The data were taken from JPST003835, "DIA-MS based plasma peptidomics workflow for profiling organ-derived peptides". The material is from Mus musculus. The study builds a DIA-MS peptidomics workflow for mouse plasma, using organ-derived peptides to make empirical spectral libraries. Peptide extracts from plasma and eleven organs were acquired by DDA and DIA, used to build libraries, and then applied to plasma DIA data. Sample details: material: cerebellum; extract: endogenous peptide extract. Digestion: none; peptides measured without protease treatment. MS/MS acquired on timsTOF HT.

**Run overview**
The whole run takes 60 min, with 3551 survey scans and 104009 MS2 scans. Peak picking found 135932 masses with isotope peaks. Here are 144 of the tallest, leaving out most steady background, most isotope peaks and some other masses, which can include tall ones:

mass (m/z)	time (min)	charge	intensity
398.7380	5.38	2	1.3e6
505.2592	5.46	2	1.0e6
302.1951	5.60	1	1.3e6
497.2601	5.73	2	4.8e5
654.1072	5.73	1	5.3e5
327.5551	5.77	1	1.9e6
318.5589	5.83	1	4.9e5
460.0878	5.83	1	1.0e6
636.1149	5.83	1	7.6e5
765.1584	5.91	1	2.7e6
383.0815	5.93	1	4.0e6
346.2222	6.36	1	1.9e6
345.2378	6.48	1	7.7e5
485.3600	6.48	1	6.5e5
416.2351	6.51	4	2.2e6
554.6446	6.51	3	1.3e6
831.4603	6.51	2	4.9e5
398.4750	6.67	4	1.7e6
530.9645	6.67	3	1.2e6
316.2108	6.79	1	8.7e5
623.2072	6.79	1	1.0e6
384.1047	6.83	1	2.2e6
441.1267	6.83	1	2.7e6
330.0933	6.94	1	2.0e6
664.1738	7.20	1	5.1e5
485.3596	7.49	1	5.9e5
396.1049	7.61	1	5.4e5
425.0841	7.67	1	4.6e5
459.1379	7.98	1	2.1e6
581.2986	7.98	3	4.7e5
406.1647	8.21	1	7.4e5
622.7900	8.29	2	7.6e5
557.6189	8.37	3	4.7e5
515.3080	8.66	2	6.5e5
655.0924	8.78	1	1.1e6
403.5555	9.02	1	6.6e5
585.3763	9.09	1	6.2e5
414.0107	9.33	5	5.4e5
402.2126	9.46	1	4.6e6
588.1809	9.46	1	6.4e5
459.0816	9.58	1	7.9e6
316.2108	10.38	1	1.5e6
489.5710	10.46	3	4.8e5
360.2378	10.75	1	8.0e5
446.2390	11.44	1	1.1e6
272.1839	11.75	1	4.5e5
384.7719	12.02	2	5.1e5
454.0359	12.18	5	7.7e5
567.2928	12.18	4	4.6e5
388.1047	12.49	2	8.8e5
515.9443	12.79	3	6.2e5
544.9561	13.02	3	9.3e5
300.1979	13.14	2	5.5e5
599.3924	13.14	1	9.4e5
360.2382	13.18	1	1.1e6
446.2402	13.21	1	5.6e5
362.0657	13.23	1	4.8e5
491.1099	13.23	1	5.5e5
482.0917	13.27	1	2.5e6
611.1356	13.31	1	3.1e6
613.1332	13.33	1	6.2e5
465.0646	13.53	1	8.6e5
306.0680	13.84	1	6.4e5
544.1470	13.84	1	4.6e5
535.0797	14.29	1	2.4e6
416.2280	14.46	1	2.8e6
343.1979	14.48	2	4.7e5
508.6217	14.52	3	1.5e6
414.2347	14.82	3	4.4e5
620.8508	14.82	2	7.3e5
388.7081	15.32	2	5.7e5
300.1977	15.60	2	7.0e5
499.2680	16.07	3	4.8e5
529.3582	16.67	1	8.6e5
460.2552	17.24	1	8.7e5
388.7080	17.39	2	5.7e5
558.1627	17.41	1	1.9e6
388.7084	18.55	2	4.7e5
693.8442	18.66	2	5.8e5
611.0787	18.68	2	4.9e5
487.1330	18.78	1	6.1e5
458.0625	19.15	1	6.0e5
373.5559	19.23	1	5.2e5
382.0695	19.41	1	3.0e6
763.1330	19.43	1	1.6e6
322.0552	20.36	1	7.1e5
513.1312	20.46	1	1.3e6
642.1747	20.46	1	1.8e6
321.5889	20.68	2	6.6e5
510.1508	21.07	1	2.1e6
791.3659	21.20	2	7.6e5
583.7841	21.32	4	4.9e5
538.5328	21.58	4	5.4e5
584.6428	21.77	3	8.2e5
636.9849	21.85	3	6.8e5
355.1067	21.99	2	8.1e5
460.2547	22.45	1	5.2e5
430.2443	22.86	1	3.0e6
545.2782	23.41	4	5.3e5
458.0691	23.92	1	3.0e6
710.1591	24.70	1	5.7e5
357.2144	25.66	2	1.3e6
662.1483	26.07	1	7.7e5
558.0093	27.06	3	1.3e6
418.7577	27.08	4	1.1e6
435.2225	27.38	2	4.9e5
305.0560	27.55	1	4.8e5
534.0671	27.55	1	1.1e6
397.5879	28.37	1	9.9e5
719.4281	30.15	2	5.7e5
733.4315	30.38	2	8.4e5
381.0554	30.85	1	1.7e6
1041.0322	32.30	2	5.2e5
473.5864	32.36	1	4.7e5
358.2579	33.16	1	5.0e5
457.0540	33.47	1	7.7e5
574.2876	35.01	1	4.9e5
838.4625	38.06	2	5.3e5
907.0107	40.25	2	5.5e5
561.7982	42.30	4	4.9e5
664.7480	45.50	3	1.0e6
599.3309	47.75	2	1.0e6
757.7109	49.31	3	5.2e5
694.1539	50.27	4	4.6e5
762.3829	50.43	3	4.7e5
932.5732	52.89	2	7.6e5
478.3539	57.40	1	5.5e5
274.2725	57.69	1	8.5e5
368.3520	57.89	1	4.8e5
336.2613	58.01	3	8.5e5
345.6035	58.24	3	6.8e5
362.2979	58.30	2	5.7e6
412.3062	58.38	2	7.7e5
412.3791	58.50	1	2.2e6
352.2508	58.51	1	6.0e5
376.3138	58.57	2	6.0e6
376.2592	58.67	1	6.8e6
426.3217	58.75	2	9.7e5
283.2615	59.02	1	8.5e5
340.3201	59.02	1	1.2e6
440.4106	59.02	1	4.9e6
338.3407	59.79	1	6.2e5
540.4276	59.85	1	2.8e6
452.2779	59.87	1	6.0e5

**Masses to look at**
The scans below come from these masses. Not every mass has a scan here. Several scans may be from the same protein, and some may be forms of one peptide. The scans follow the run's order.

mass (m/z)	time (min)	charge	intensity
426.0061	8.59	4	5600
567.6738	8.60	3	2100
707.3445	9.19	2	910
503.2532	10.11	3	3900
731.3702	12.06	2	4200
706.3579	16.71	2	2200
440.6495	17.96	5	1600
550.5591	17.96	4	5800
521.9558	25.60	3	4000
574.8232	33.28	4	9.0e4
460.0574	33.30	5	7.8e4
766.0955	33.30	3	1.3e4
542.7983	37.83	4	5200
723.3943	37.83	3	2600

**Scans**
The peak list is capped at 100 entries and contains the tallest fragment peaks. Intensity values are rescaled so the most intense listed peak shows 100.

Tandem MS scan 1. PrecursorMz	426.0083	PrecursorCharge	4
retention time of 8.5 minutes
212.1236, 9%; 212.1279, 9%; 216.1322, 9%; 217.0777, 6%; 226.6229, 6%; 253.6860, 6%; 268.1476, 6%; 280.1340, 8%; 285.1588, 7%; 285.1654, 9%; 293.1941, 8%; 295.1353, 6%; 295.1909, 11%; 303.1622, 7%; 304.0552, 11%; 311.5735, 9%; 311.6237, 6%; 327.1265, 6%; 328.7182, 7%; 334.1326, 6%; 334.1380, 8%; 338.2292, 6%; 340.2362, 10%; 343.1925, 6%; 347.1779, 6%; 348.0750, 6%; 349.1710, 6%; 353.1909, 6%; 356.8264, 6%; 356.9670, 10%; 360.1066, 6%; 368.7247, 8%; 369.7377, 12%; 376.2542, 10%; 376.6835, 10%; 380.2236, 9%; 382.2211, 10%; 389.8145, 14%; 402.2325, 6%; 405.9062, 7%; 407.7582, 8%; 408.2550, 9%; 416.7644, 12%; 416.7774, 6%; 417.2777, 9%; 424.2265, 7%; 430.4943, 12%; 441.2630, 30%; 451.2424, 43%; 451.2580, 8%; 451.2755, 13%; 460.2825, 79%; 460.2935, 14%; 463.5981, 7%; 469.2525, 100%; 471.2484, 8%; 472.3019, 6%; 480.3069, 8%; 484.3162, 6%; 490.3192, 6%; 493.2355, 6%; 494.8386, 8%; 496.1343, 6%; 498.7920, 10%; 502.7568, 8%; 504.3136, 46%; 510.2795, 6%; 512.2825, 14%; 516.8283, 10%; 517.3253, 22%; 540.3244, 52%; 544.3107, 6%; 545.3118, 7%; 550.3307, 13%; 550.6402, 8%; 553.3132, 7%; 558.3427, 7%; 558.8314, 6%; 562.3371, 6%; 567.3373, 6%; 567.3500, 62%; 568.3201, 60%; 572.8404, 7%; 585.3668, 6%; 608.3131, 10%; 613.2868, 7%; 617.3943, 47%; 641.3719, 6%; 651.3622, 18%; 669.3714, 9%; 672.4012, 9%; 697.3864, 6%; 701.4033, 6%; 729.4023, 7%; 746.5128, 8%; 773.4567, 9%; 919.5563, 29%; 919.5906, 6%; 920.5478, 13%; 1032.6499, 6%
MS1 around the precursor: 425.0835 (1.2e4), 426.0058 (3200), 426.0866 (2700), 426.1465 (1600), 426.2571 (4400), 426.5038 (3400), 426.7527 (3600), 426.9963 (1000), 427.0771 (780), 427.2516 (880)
Fragment assignments: y3 (376.2542) | y4 (504.3136) | y5 (617.3943) | y7^2 (416.7644) | y8 (919.5563) | y8^2 (460.2825) | y9 (1032.6499) | y9^2 (516.8283) | y10^2 (567.3500) | b2 (285.1654) | b3 (382.2211) | b4 (469.2525) | b5 (568.3201) | b6 (669.3714) | y7-H2O^2 (407.7582) | y7-NH3^2 (408.2550) | y8-H2O^2 (451.2755) | y10-H2O^2 (558.3427) | y10-NH3^2 (558.8314) | b4-H2O (451.2424) | b6-H2O (651.3622) | a5 (540.3244) | a6 (641.3719) | int. SK (216.1322)
Best candidate: RQPSVTISSKIQKTK
Assignment confidence: 0.99
Source protein: Neurofilament medium polypeptide (Nefm, P08553)

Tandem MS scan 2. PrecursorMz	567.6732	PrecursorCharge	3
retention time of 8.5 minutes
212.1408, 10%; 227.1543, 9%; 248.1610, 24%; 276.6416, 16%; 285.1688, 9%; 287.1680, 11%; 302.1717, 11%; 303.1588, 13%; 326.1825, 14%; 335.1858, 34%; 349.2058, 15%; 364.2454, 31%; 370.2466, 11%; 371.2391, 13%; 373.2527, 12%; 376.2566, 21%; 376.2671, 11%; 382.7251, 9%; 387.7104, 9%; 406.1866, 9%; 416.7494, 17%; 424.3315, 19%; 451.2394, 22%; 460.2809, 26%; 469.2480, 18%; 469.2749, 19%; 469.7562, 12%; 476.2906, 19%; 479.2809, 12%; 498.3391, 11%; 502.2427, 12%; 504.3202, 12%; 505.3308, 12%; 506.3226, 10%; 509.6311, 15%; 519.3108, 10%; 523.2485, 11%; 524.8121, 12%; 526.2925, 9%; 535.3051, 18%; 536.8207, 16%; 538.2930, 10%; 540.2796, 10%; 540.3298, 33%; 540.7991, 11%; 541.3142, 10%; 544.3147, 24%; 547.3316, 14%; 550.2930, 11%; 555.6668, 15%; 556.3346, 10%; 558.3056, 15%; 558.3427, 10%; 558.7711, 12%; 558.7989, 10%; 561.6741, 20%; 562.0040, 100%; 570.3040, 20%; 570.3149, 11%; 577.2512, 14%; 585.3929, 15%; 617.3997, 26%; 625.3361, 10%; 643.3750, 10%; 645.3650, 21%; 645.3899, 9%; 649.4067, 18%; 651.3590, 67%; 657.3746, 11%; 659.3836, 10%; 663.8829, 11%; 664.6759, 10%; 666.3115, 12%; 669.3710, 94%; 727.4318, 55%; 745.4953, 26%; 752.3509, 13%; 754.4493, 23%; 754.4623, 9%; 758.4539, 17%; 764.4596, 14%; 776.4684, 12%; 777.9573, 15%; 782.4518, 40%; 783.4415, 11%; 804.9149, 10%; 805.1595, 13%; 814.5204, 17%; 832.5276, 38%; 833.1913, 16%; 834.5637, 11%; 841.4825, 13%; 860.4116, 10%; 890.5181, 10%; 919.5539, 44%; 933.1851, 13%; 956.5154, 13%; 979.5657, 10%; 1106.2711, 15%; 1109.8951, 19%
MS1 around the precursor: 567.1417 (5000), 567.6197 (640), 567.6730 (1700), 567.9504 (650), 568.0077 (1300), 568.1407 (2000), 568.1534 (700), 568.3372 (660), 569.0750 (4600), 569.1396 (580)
Same neutral mass as scan 1, in a different charge state and at about the same time. Shared peaks include scan 1's b2, b4, b6, y3, y4, y5, y8 and y8^2.
Fragment assignments: y2 (248.1610) | y3 (376.2566) | y4 (504.3202) | y5 (617.3997) | y6 (745.4953) | y6^2 (373.2527) | y7 (832.5276) | y8 (919.5539) | y8^2 (460.2809) | b2 (285.1688) | b4 (469.2480) | b6 (669.3710) | b6^2 (335.1858) | b7 (782.4518) | b9 (956.5154) | b13^2 (727.4318) | b14^2 (777.9573) | y6-H2O^2 (364.2454) | y7-H2O (814.5204) | y10-H2O^2 (558.3427) | b4-H2O (451.2394) | b6-H2O (651.3590) | b6-H2O^2 (326.1825) | b7-H2O^2 (382.7251) | b9-H2O^2 (469.7562) | a7 (754.4623) | prec-H2O^3 (561.6741) | prec-NH3^3 (562.0040) | int. TIS (302.1717) | int. KIQ (370.2466) | int. KIQK (498.3391)
Best candidate: RQPSVTISSKIQKTK
Assignment confidence: 0.99
Source protein: Neurofilament medium polypeptide (Nefm, P08553)

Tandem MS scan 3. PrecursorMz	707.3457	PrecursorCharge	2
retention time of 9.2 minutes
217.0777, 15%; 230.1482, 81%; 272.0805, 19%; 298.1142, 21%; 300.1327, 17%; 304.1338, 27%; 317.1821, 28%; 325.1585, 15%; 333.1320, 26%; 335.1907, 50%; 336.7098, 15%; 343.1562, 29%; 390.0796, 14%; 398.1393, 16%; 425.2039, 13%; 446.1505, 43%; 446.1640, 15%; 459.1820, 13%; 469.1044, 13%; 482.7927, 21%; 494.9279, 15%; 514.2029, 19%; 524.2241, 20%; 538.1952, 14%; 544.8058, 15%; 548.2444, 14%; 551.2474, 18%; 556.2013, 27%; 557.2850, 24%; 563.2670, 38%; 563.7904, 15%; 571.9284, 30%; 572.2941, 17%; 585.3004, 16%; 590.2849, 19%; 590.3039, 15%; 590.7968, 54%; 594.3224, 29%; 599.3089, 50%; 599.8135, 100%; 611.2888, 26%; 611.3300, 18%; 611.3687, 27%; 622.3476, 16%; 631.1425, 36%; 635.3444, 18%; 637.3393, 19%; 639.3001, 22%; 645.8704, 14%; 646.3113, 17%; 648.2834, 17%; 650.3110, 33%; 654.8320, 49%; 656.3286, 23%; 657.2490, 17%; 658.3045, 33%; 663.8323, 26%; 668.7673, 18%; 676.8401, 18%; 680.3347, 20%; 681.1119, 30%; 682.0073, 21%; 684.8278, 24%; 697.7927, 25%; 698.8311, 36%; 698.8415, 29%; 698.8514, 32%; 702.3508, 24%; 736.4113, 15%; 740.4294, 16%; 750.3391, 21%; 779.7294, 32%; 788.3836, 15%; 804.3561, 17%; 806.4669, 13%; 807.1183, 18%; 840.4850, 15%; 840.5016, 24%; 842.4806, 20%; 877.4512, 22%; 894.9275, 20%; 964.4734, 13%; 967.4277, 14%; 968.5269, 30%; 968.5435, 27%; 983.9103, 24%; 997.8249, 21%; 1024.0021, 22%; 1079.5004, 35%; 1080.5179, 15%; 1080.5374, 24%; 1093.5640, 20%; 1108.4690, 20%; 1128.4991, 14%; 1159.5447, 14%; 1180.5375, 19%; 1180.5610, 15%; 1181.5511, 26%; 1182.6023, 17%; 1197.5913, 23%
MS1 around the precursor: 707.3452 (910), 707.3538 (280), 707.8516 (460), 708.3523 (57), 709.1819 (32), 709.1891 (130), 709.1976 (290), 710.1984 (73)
Fragment assignments: y3 (335.1907) | y5 (611.3300) | y7 (840.4850) | y9 (968.5435) | y12 (1197.5913) | y12^2 (599.3089) | y13^2 (663.8323) | b2 (217.0777) | b5 (446.1505) | b11 (1079.5004) | b12 (1180.5375) | b13^2 (654.8320) | y3-H2O (317.1821) | y5-NH3 (594.3224) | y12-NH3 (1180.5610) | y12-H2O^2 (590.3039) | y12-NH3^2 (590.7968) | b7-H2O (556.2013) | b8-H2O (657.2490) | b13-NH3^2 (646.3113) | prec-NH3^2 (698.8311) | b12 13C (1181.5511)
Best candidate: SEGGDGATKYITKS
Assignment confidence: 0.99
Source protein: Neurofilament medium polypeptide (Nefm, P08553)

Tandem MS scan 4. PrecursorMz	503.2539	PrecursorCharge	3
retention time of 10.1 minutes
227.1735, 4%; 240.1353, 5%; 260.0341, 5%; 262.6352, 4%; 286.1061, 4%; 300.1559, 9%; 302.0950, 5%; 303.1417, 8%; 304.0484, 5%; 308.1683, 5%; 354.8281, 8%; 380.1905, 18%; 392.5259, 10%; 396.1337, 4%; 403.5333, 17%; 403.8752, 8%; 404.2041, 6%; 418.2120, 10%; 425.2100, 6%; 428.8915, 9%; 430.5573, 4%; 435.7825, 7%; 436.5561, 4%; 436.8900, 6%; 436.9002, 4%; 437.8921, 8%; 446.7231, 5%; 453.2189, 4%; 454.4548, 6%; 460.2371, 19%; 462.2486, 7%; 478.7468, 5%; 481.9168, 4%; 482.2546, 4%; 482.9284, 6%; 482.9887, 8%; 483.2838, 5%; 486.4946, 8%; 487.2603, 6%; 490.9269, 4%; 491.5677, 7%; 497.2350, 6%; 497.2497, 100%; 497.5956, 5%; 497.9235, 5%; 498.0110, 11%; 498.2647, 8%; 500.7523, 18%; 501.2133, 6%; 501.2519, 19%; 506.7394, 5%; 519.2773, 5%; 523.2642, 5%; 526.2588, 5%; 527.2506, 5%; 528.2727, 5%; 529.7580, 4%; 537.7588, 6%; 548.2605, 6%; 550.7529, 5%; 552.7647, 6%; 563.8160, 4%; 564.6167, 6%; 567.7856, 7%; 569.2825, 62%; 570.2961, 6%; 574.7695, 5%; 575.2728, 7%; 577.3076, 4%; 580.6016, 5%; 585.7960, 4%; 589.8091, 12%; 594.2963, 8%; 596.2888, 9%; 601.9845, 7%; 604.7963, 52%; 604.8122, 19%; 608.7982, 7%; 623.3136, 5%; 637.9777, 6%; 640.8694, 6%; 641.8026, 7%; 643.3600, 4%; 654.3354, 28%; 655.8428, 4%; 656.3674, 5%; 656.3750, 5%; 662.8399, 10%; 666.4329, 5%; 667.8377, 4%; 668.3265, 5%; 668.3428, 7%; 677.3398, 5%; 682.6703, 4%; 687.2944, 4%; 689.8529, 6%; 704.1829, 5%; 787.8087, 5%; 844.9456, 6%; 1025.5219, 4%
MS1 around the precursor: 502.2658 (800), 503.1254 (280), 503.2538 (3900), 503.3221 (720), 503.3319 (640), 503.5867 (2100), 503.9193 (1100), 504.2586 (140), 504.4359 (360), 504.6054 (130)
Fragment assignments: y2 (303.1417) | y4 (487.2603) | y5 (643.3600) | y8^2 (500.7523) | y9^2 (569.2825) | y10^2 (604.7963) | y10^3 (403.5333) | y11^2 (654.3354) | y11^3 (436.5561) | y12^2 (689.8529) | y12^3 (460.2371) | b3 (300.1559) | y10-NH3^2 (596.2888) | b10-H2O^2 (537.7588) | b11-H2O^2 (594.2963) | b12-H2O^2 (667.8377) | b12-NH3^2 (668.3265) | prec-H2O^3 (497.2497) | y11^3 13C (436.8900) | y8^2 13C (501.2519)
Best candidate: EAVAHENNRALFH
Assignment confidence: 0.99
Source protein: Gamma-soluble NSF attachment protein (Napg, Q9CWZ7)

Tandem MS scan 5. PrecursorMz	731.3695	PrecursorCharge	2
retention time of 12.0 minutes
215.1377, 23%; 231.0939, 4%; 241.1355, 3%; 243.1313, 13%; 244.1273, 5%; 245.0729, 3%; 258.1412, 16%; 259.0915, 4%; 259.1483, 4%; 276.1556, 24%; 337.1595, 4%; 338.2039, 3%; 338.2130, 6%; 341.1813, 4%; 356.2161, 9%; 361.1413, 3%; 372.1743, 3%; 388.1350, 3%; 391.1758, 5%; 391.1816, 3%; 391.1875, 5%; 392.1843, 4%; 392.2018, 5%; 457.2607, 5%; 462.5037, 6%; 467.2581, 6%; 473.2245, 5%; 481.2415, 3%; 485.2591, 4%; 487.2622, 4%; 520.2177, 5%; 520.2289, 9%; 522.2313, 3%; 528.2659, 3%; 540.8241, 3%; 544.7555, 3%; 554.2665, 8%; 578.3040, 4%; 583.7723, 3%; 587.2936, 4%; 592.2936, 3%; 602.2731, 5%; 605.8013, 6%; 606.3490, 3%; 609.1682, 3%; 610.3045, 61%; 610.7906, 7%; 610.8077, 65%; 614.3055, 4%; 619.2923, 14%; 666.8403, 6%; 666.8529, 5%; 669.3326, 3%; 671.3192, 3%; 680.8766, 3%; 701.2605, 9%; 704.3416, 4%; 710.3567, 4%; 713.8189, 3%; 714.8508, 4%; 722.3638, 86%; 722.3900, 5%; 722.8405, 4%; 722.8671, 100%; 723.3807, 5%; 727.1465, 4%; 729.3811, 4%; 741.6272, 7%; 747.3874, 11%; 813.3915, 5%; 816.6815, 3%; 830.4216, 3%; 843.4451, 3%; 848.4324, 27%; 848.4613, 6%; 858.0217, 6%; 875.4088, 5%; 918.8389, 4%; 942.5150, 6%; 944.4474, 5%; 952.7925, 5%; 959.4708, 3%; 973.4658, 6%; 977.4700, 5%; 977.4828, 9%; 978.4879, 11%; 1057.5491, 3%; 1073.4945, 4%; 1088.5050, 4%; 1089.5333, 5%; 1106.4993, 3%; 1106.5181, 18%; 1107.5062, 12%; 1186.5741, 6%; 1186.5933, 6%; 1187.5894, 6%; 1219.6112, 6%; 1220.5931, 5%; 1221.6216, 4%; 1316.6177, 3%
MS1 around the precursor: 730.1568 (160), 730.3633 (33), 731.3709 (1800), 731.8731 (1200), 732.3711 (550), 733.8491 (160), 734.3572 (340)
Fragment assignments: y2 (276.1556) | y3 (391.1816) | y4 (520.2289) | y5 (619.2923) | y6 (747.3874) | y7 (848.4324) | y8 (977.4828) | y9 (1106.5181) | y10 (1219.6112) | y10^2 (610.3045) | y11^2 (666.8529) | b2 (243.1313) | b3 (356.2161) | b4 (485.2591) | b5 (614.3055) | b7 (843.4451) | b8 (942.5150) | b10 (1186.5933) | y2-H2O (258.1412) | y5-NH3 (602.2731) | y6-H2O (729.3811) | y7-H2O (830.4216) | y8-H2O (959.4708) | y9-H2O (1088.5050) | y9-H2O^2 (544.7555) | b3-H2O (338.2039) | b4-H2O (467.2581) | a2 (215.1377) | prec-H2O^2 (722.3638) | prec-NH3^2 (722.8671) | int. EE (259.0915) | int. IEE (372.1743) | int. IEET (473.2245) | y10^2 13C (610.8077) | y8 13C (978.4879) | b10 13C (1187.5894)
Best candidate: EIIEETKVEDEK
Assignment confidence: 0.99
Source protein: Neurofilament medium polypeptide (Nefm, P08553)

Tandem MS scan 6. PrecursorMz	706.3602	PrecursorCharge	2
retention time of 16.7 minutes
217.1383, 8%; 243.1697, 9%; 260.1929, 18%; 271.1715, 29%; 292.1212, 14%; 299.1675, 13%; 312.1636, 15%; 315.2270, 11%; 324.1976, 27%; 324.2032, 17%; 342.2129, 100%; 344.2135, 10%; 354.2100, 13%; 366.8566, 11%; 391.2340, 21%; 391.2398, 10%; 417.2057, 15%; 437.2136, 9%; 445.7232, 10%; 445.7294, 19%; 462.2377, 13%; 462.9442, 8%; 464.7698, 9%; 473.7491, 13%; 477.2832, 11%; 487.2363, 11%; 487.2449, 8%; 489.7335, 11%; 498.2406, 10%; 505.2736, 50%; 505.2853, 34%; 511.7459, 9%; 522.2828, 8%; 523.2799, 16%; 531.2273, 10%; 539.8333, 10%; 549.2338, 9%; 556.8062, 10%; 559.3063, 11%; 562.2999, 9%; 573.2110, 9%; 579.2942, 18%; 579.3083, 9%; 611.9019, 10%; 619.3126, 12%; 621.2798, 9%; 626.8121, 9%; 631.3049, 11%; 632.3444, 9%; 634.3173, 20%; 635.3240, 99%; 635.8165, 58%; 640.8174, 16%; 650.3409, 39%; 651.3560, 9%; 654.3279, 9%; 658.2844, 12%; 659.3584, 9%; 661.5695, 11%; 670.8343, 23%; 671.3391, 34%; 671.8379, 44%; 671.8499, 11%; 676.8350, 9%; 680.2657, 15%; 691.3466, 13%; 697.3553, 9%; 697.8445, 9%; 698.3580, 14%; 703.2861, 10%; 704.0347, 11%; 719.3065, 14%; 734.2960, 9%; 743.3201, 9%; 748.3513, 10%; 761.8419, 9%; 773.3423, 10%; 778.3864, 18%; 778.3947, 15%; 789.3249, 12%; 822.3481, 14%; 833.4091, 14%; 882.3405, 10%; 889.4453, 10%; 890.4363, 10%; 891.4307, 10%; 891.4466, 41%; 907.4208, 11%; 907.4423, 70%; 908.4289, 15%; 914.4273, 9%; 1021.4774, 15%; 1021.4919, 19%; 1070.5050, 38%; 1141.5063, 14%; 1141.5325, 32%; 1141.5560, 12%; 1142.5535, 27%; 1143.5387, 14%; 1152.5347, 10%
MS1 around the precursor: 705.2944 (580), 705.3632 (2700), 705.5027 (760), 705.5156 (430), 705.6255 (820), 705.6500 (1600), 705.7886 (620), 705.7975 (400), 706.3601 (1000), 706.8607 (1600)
Fragment assignments: y2 (260.1929) | y3 (391.2398) | y4 (522.2828) | y5 (579.2942) | y6 (650.3409) | y7 (778.3947) | y8 (907.4423) | y9 (1070.5050) | y10 (1141.5325) | y11^2 (635.3240) | y12^2 (670.8343) | b3 (271.1715) | b4 (342.2129) | b5 (505.2736) | b6 (634.3173) | b8 (833.4091) | b8^2 (417.2057) | b9 (890.4363) | b9^2 (445.7232) | b10 (1021.4774) | b11 (1152.5347) | y2-NH3 (243.1697) | y11-NH3^2 (626.8121) | b4-H2O (324.2032) | b9-NH3^2 (437.2136) | a5 (477.2832) | prec-H2O^2 (697.3553) | prec-NH3^2 (697.8445) | y12^2 13C (671.3391) | y12^2 13C2 (671.8379)
Best candidate: AAKAYEQAGMMLK
Assignment confidence: 0.99
Source protein: Gamma-soluble NSF attachment protein (Napg, Q9CWZ7)

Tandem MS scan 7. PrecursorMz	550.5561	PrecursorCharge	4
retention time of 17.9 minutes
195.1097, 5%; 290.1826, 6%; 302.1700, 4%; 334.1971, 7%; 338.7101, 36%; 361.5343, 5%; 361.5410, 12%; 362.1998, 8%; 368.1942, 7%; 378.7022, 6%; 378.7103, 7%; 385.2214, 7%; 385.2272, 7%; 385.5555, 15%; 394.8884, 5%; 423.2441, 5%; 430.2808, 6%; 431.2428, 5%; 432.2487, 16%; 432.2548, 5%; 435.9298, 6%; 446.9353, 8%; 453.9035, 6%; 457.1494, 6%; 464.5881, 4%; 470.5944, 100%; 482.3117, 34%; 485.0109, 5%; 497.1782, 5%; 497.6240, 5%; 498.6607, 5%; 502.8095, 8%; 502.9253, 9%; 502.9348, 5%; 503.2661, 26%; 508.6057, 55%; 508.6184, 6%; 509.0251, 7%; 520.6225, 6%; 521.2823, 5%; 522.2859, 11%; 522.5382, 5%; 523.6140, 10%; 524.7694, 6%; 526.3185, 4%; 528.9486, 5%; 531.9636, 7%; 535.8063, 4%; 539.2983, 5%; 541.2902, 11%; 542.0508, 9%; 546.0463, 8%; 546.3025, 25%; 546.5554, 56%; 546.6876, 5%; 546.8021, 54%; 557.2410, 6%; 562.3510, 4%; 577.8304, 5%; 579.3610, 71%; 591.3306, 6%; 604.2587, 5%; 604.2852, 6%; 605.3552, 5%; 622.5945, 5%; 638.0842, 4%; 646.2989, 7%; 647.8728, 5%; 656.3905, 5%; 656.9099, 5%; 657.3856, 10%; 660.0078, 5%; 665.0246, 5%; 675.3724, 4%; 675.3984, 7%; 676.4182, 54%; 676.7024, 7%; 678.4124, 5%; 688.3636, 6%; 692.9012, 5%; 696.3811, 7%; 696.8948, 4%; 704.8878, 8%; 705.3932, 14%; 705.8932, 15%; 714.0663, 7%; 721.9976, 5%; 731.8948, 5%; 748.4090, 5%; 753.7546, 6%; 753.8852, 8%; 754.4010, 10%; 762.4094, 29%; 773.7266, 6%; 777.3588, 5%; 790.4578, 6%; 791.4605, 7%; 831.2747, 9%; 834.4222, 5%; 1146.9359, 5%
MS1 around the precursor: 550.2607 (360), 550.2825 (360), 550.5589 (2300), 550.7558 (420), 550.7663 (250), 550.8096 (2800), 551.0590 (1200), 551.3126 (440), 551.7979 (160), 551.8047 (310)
Fragment assignments: y4 (482.3117) | y5 (579.3610) | y5^2 (290.1826) | y6 (676.4182) | y6^2 (338.7101) | y7 (790.4578) | b5 (526.3185) | b7^2 (385.2272) | b10^3 (361.5343) | b11^2 (591.3306) | b12^2 (647.8728) | b12^3 (432.2487) | b13^2 (705.3932) | b13^3 (470.5944) | b14^2 (762.4094) | b14^3 (508.6057) | b13-H2O^2 (696.3811) | b14-NH3^2 (753.8852) | prec-H2O^4 (546.0463) | prec-NH3^4 (546.3025) | prec-NH3^4 13C (546.5554) | prec-NH3^4 13C2 (546.8021) | b13^2 13C (705.8932) | y7 13C (791.4605)
Best candidate: RGGVRSRPESVLDNPPPRPI
Assignment confidence: 0.90
Source protein: Galactose-3-O-sulfotransferase 3 (Gal3st3, P61315)

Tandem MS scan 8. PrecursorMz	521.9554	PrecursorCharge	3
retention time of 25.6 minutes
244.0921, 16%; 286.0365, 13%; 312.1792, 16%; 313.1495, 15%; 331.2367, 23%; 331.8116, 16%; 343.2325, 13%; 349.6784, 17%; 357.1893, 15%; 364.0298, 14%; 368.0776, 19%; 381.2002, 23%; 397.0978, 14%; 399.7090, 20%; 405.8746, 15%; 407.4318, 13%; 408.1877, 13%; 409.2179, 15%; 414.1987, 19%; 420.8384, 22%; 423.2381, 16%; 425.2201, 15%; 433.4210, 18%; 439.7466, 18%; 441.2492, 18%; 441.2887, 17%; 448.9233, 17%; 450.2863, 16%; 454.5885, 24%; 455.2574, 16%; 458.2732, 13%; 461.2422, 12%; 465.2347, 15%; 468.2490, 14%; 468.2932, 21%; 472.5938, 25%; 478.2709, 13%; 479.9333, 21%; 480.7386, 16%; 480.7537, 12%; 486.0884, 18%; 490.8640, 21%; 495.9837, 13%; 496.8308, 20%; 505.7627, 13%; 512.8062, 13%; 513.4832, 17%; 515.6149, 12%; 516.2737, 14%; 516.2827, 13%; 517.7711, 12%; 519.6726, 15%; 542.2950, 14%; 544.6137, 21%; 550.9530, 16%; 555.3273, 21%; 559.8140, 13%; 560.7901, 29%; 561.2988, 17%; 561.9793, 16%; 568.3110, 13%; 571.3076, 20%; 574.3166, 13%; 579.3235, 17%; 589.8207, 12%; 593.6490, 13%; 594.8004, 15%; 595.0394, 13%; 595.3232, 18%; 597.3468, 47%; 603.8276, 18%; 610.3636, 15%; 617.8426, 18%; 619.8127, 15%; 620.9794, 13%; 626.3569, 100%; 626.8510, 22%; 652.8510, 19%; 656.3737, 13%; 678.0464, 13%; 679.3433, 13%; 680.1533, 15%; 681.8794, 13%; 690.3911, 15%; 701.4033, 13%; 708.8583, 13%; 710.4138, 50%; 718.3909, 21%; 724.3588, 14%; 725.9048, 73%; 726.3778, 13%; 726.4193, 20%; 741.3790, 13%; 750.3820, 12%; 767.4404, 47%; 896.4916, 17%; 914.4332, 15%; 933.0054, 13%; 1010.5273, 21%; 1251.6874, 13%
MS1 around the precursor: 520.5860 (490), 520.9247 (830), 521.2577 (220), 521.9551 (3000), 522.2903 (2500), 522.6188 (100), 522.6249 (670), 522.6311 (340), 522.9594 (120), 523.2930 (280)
Fragment assignments: y3 (331.2367) | y4 (468.2932) | y5 (597.3468) | y6 (710.4138) | y7 (767.4404) | y8 (896.4916) | y9 (1010.5273) | y9^2 (505.7627) | y11 (1251.6874) | y11^2 (626.3569) | y12^2 (690.3911) | y13^2 (725.9048) | b3 (313.1495) | b4 (441.2492) | y4-H2O (450.2863) | y5-H2O (579.3235) | y8-H2O^2 (439.7466) | y11-NH3^2 (617.8426) | y12-NH3^2 (681.8794) | b4-H2O (423.2381) | prec-NH3^3 (516.2827) | int. INEG (414.1987)
Best candidate: (ac)-AAQKINEGLEHLAK
Assignment confidence: 0.99
Source protein: Gamma-soluble NSF attachment protein (Napg, Q9CWZ7)

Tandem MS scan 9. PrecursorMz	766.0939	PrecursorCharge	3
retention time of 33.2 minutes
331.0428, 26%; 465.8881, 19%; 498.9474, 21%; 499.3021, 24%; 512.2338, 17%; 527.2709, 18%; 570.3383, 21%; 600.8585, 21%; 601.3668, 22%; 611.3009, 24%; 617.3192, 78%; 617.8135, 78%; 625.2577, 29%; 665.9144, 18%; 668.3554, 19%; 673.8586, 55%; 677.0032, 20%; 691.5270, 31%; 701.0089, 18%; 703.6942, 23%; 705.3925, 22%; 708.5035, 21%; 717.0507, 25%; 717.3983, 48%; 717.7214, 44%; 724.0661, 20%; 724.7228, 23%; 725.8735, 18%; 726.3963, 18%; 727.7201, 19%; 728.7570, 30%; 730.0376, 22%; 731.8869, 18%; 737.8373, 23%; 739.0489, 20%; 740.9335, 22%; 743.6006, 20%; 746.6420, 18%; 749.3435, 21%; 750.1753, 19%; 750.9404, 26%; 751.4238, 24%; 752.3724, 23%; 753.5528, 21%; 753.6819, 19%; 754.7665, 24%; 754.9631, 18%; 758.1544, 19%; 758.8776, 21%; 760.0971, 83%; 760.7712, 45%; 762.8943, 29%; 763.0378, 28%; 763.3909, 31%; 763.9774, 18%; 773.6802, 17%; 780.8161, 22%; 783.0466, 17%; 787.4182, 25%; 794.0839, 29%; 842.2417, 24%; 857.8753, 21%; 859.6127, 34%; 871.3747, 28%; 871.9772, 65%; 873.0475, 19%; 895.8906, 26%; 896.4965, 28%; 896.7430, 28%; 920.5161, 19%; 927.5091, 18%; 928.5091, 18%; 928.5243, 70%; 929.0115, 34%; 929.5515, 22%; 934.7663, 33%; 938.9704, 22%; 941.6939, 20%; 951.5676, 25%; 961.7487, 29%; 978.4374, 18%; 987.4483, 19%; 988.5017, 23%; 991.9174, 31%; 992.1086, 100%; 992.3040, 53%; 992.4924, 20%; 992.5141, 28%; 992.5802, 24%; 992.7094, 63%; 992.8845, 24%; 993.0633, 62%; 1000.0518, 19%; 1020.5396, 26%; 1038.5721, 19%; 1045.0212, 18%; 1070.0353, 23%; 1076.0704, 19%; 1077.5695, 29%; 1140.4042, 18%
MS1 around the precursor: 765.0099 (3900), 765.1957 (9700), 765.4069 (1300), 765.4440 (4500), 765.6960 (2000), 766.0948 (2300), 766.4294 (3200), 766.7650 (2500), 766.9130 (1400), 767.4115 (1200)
Fragment assignments: y6 (751.4238) | y10^2 (600.8585) | y15^2 (871.9772) | y16^2 (928.5243) | y17^2 (992.5802) | b11^2 (617.3192) | b12^2 (673.8586) | b17-H2O^2 (928.5091) | b17-NH3^2 (929.0115) | prec-H2O^3 (760.0971)
Best candidate: (ac)-AAQKINEGLEHLAKAEKYLK
Assignment confidence: 0.90
Source protein: Gamma-soluble NSF attachment protein (Napg, Q9CWZ7)

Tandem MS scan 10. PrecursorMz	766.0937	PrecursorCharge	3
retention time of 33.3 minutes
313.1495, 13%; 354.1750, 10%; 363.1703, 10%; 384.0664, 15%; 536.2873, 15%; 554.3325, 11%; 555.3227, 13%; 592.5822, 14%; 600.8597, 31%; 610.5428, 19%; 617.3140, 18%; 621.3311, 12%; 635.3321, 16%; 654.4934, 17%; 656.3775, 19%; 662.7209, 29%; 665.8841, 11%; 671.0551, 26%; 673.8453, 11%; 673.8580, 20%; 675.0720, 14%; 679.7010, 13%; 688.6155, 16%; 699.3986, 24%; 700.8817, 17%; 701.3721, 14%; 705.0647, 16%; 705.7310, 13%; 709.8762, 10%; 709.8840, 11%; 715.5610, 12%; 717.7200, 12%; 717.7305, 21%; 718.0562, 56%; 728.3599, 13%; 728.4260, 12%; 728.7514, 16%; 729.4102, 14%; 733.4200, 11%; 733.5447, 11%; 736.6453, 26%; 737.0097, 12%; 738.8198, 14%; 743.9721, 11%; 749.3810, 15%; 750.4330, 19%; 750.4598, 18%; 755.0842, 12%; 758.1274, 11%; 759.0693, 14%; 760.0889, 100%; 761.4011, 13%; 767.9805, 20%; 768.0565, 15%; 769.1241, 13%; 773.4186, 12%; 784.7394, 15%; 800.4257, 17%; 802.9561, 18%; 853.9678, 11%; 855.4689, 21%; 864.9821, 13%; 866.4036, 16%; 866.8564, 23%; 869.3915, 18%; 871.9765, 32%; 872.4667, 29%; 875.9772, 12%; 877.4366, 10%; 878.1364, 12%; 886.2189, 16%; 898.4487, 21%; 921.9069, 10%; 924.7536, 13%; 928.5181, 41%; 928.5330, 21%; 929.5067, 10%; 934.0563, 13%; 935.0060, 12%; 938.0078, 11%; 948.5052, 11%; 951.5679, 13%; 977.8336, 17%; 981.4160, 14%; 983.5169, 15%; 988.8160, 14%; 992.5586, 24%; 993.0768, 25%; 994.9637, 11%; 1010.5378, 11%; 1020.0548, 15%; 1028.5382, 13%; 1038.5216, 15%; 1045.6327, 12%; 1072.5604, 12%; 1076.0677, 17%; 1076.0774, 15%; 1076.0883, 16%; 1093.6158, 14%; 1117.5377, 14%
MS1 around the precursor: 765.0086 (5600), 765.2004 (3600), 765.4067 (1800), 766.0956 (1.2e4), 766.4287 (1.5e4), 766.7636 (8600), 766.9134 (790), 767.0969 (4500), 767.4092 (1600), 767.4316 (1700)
Same precursor as scan 9 and at about the same time. Recurring here: scan 9's b11^2, b12^2, y10^2, y15^2, y16^2 and y17^2.
Fragment assignments: y10^2 (600.8597) | y13^2 (750.4330) | y15^2 (871.9765) | y16^2 (928.5181) | y17^2 (992.5586) | b3 (313.1495) | b5 (554.3325) | b11^2 (617.3140) | b12^2 (673.8580) | b14^2 (773.4186) | y6-H2O (733.4200) | y9-H2O (1045.6327) | y11-H2O^2 (656.3775) | b15-NH3^2 (800.4257) | b18-NH3^2 (1010.5378) | prec-H2O^3 (760.0889)
Best candidate: (ac)-AAQKINEGLEHLAKAEKYLK
Assignment confidence: 0.90
Source protein: Gamma-soluble NSF attachment protein (Napg, Q9CWZ7)

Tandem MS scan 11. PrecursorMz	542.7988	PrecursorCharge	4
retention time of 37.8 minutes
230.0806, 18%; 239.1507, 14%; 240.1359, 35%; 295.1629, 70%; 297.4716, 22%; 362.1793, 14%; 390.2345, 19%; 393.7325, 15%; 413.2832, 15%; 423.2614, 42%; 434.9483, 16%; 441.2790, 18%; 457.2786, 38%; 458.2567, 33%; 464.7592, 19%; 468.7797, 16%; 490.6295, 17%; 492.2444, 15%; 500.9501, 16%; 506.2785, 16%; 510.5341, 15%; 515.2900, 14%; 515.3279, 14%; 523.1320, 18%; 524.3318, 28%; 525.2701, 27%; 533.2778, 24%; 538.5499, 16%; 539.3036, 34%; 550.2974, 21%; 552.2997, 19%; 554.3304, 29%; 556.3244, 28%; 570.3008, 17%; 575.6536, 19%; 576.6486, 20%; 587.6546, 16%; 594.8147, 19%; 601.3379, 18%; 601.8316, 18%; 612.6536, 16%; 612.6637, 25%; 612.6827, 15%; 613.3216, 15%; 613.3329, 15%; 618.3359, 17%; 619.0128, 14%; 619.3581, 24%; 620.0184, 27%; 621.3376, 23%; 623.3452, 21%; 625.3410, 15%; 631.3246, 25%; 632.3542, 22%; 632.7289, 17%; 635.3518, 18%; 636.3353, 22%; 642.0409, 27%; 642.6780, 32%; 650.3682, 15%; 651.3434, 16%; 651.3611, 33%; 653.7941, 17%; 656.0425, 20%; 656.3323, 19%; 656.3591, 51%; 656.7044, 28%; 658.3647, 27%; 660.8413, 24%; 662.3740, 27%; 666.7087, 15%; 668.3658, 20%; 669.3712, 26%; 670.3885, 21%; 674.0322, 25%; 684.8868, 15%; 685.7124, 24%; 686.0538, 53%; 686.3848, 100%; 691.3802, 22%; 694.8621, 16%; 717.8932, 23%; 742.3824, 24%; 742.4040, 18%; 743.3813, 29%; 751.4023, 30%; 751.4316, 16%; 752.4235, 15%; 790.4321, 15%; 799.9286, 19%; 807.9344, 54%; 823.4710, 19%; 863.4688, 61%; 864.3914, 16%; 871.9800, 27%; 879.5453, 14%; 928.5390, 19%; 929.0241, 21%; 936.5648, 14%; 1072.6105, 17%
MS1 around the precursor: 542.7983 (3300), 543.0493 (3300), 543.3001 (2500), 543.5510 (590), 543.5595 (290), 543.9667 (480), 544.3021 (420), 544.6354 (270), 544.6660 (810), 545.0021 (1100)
Relative to scan 10, this peptide measures about 128.09 Da lighter. Recurring here: scan 10's b5. Moved by the same mass, divided by the ion's charge: that scan's y13^2 to 686.3848 (y12^2 here), y15^2 to 807.9344 (y14^2 here).
Fragment assignments: y2 (295.1629) | y3 (423.2614) | y4 (552.2997) | y5 (623.3452) | y6 (751.4316) | y9 (1072.6105) | y10^2 (601.3379) | y12^2 (686.3848) | y13^3 (500.9501) | y14^2 (807.9344) | y15^3 (576.6486) | y16^3 (619.3581) | y16^4 (464.7592) | y18^3 (685.7124) | b5 (554.3304) | b6 (668.3658) | b17^3 (625.3410) | y13-NH3^2 (742.4040) | b6-H2O (650.3682) | b6-NH3 (651.3434) | b15-H2O^2 (799.9286) | prec-NH3^4 (538.5499) | int. AQKI (441.2790) | int. KAEK (457.2786) | int. AEKY (492.2444)
Best candidate: (ac)-AAQKINEGLEHLAKAEKYL
Assignment confidence: 0.99
Source protein: Gamma-soluble NSF attachment protein (Napg, Q9CWZ7)

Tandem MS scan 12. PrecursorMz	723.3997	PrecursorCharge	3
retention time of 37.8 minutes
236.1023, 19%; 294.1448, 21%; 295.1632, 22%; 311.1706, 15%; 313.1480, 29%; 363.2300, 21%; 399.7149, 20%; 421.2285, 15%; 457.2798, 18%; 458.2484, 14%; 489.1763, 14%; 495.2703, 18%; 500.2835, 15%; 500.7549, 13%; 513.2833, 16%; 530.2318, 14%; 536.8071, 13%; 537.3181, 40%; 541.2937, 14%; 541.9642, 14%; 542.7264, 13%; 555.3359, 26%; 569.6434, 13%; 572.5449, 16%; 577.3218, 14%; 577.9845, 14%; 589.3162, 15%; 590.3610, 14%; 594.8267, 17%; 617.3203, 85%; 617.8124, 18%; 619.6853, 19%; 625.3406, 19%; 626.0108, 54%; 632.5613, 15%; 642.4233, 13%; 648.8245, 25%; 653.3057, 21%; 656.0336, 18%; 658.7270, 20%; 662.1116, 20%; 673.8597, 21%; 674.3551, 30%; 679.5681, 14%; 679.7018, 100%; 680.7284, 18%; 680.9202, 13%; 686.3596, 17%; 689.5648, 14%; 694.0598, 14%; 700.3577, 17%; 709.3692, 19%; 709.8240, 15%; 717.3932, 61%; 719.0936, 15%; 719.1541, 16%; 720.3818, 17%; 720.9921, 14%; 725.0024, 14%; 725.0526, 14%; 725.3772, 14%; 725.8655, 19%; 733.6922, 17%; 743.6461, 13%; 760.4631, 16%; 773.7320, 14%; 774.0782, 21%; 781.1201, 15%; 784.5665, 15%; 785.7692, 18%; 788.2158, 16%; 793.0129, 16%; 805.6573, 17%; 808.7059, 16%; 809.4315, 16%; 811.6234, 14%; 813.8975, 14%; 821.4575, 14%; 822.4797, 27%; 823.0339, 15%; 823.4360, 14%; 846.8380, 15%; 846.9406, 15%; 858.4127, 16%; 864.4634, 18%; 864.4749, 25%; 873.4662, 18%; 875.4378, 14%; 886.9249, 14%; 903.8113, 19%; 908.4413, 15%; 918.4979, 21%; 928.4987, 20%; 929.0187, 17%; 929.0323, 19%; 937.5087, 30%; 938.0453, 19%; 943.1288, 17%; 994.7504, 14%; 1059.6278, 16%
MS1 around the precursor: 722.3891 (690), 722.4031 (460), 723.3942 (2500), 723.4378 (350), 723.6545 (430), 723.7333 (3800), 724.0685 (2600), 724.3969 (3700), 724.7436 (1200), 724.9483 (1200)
Compared with scan 10, this peptide measures about 128.08 Da lighter. The peaks in common include that scan's b3, b11^2 and b12^2. Moved by the same mass, divided by the ion's charge: scan 10's b14^2 to 709.3692 (b13^2 here), y10^2 to 536.8071 (y9^2 here), y16^2 to 864.4749 (y15^2 here).
Fragment assignments: y2 (295.1632) | y7 (822.4797) | y9^2 (536.8071) | y15^2 (864.4749) | b3 (313.1480) | b11^2 (617.3203) | b12^2 (673.8597) | b13^2 (709.3692) | b16^2 (873.4662) | b17^2 (937.5087) | b13-H2O^2 (700.3577) | b16-H2O^2 (864.4634) | b17-H2O^2 (928.4987) | prec-H2O^3 (717.3932) | int. KAEK (457.2798) | b12^2 13C (674.3551)
Best candidate: (ac)-AAQKINEGLEHLAKAEKYL
Assignment confidence: 0.90
Source protein: Gamma-soluble NSF attachment protein (Napg, Q9CWZ7)

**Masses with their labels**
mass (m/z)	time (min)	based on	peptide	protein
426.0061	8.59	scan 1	RQPSVTISSKIQKTK	Nefm
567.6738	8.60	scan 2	RQPSVTISSKIQKTK	Nefm
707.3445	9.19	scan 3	SEGGDGATKYITKS	Nefm
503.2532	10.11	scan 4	EAVAHENNRALFH	Napg
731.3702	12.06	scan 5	EIIEETKVEDEK	Nefm
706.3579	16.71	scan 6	AAKAYEQAGMMLK	Napg
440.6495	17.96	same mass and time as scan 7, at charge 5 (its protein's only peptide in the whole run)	RGGVRSRPESVLDNPPPRPI	Gal3st3 (rests on one peptide)
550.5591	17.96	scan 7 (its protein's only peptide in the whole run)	RGGVRSRPESVLDNPPPRPI	Gal3st3 (rests on one peptide)
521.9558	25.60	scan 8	(ac)-AAQKINEGLEHLAK	Napg
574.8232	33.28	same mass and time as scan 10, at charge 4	(ac)-AAQKINEGLEHLAKAEKYLK	Napg
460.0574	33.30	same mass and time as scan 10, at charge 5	(ac)-AAQKINEGLEHLAKAEKYLK	Napg
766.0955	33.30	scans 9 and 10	(ac)-AAQKINEGLEHLAKAEKYLK	Napg
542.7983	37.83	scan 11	(ac)-AAQKINEGLEHLAKAEKYL	Napg
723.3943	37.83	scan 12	(ac)-AAQKINEGLEHLAKAEKYL	Napg

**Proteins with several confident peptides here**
- Scans 1, 2, 3 and 5: 3 peptides of Neurofilament medium polypeptide (Nefm, P08553). These scans cover residues 425-439, 454-465 and 795-808 of its 848 residues.
- Scans 4, 6, 8, 9, 10, 11 and 12: 5 peptides of Gamma-soluble NSF attachment protein (Napg, Q9CWZ7). These scans cover residues 2-21 and 61-86 of its 312 residues.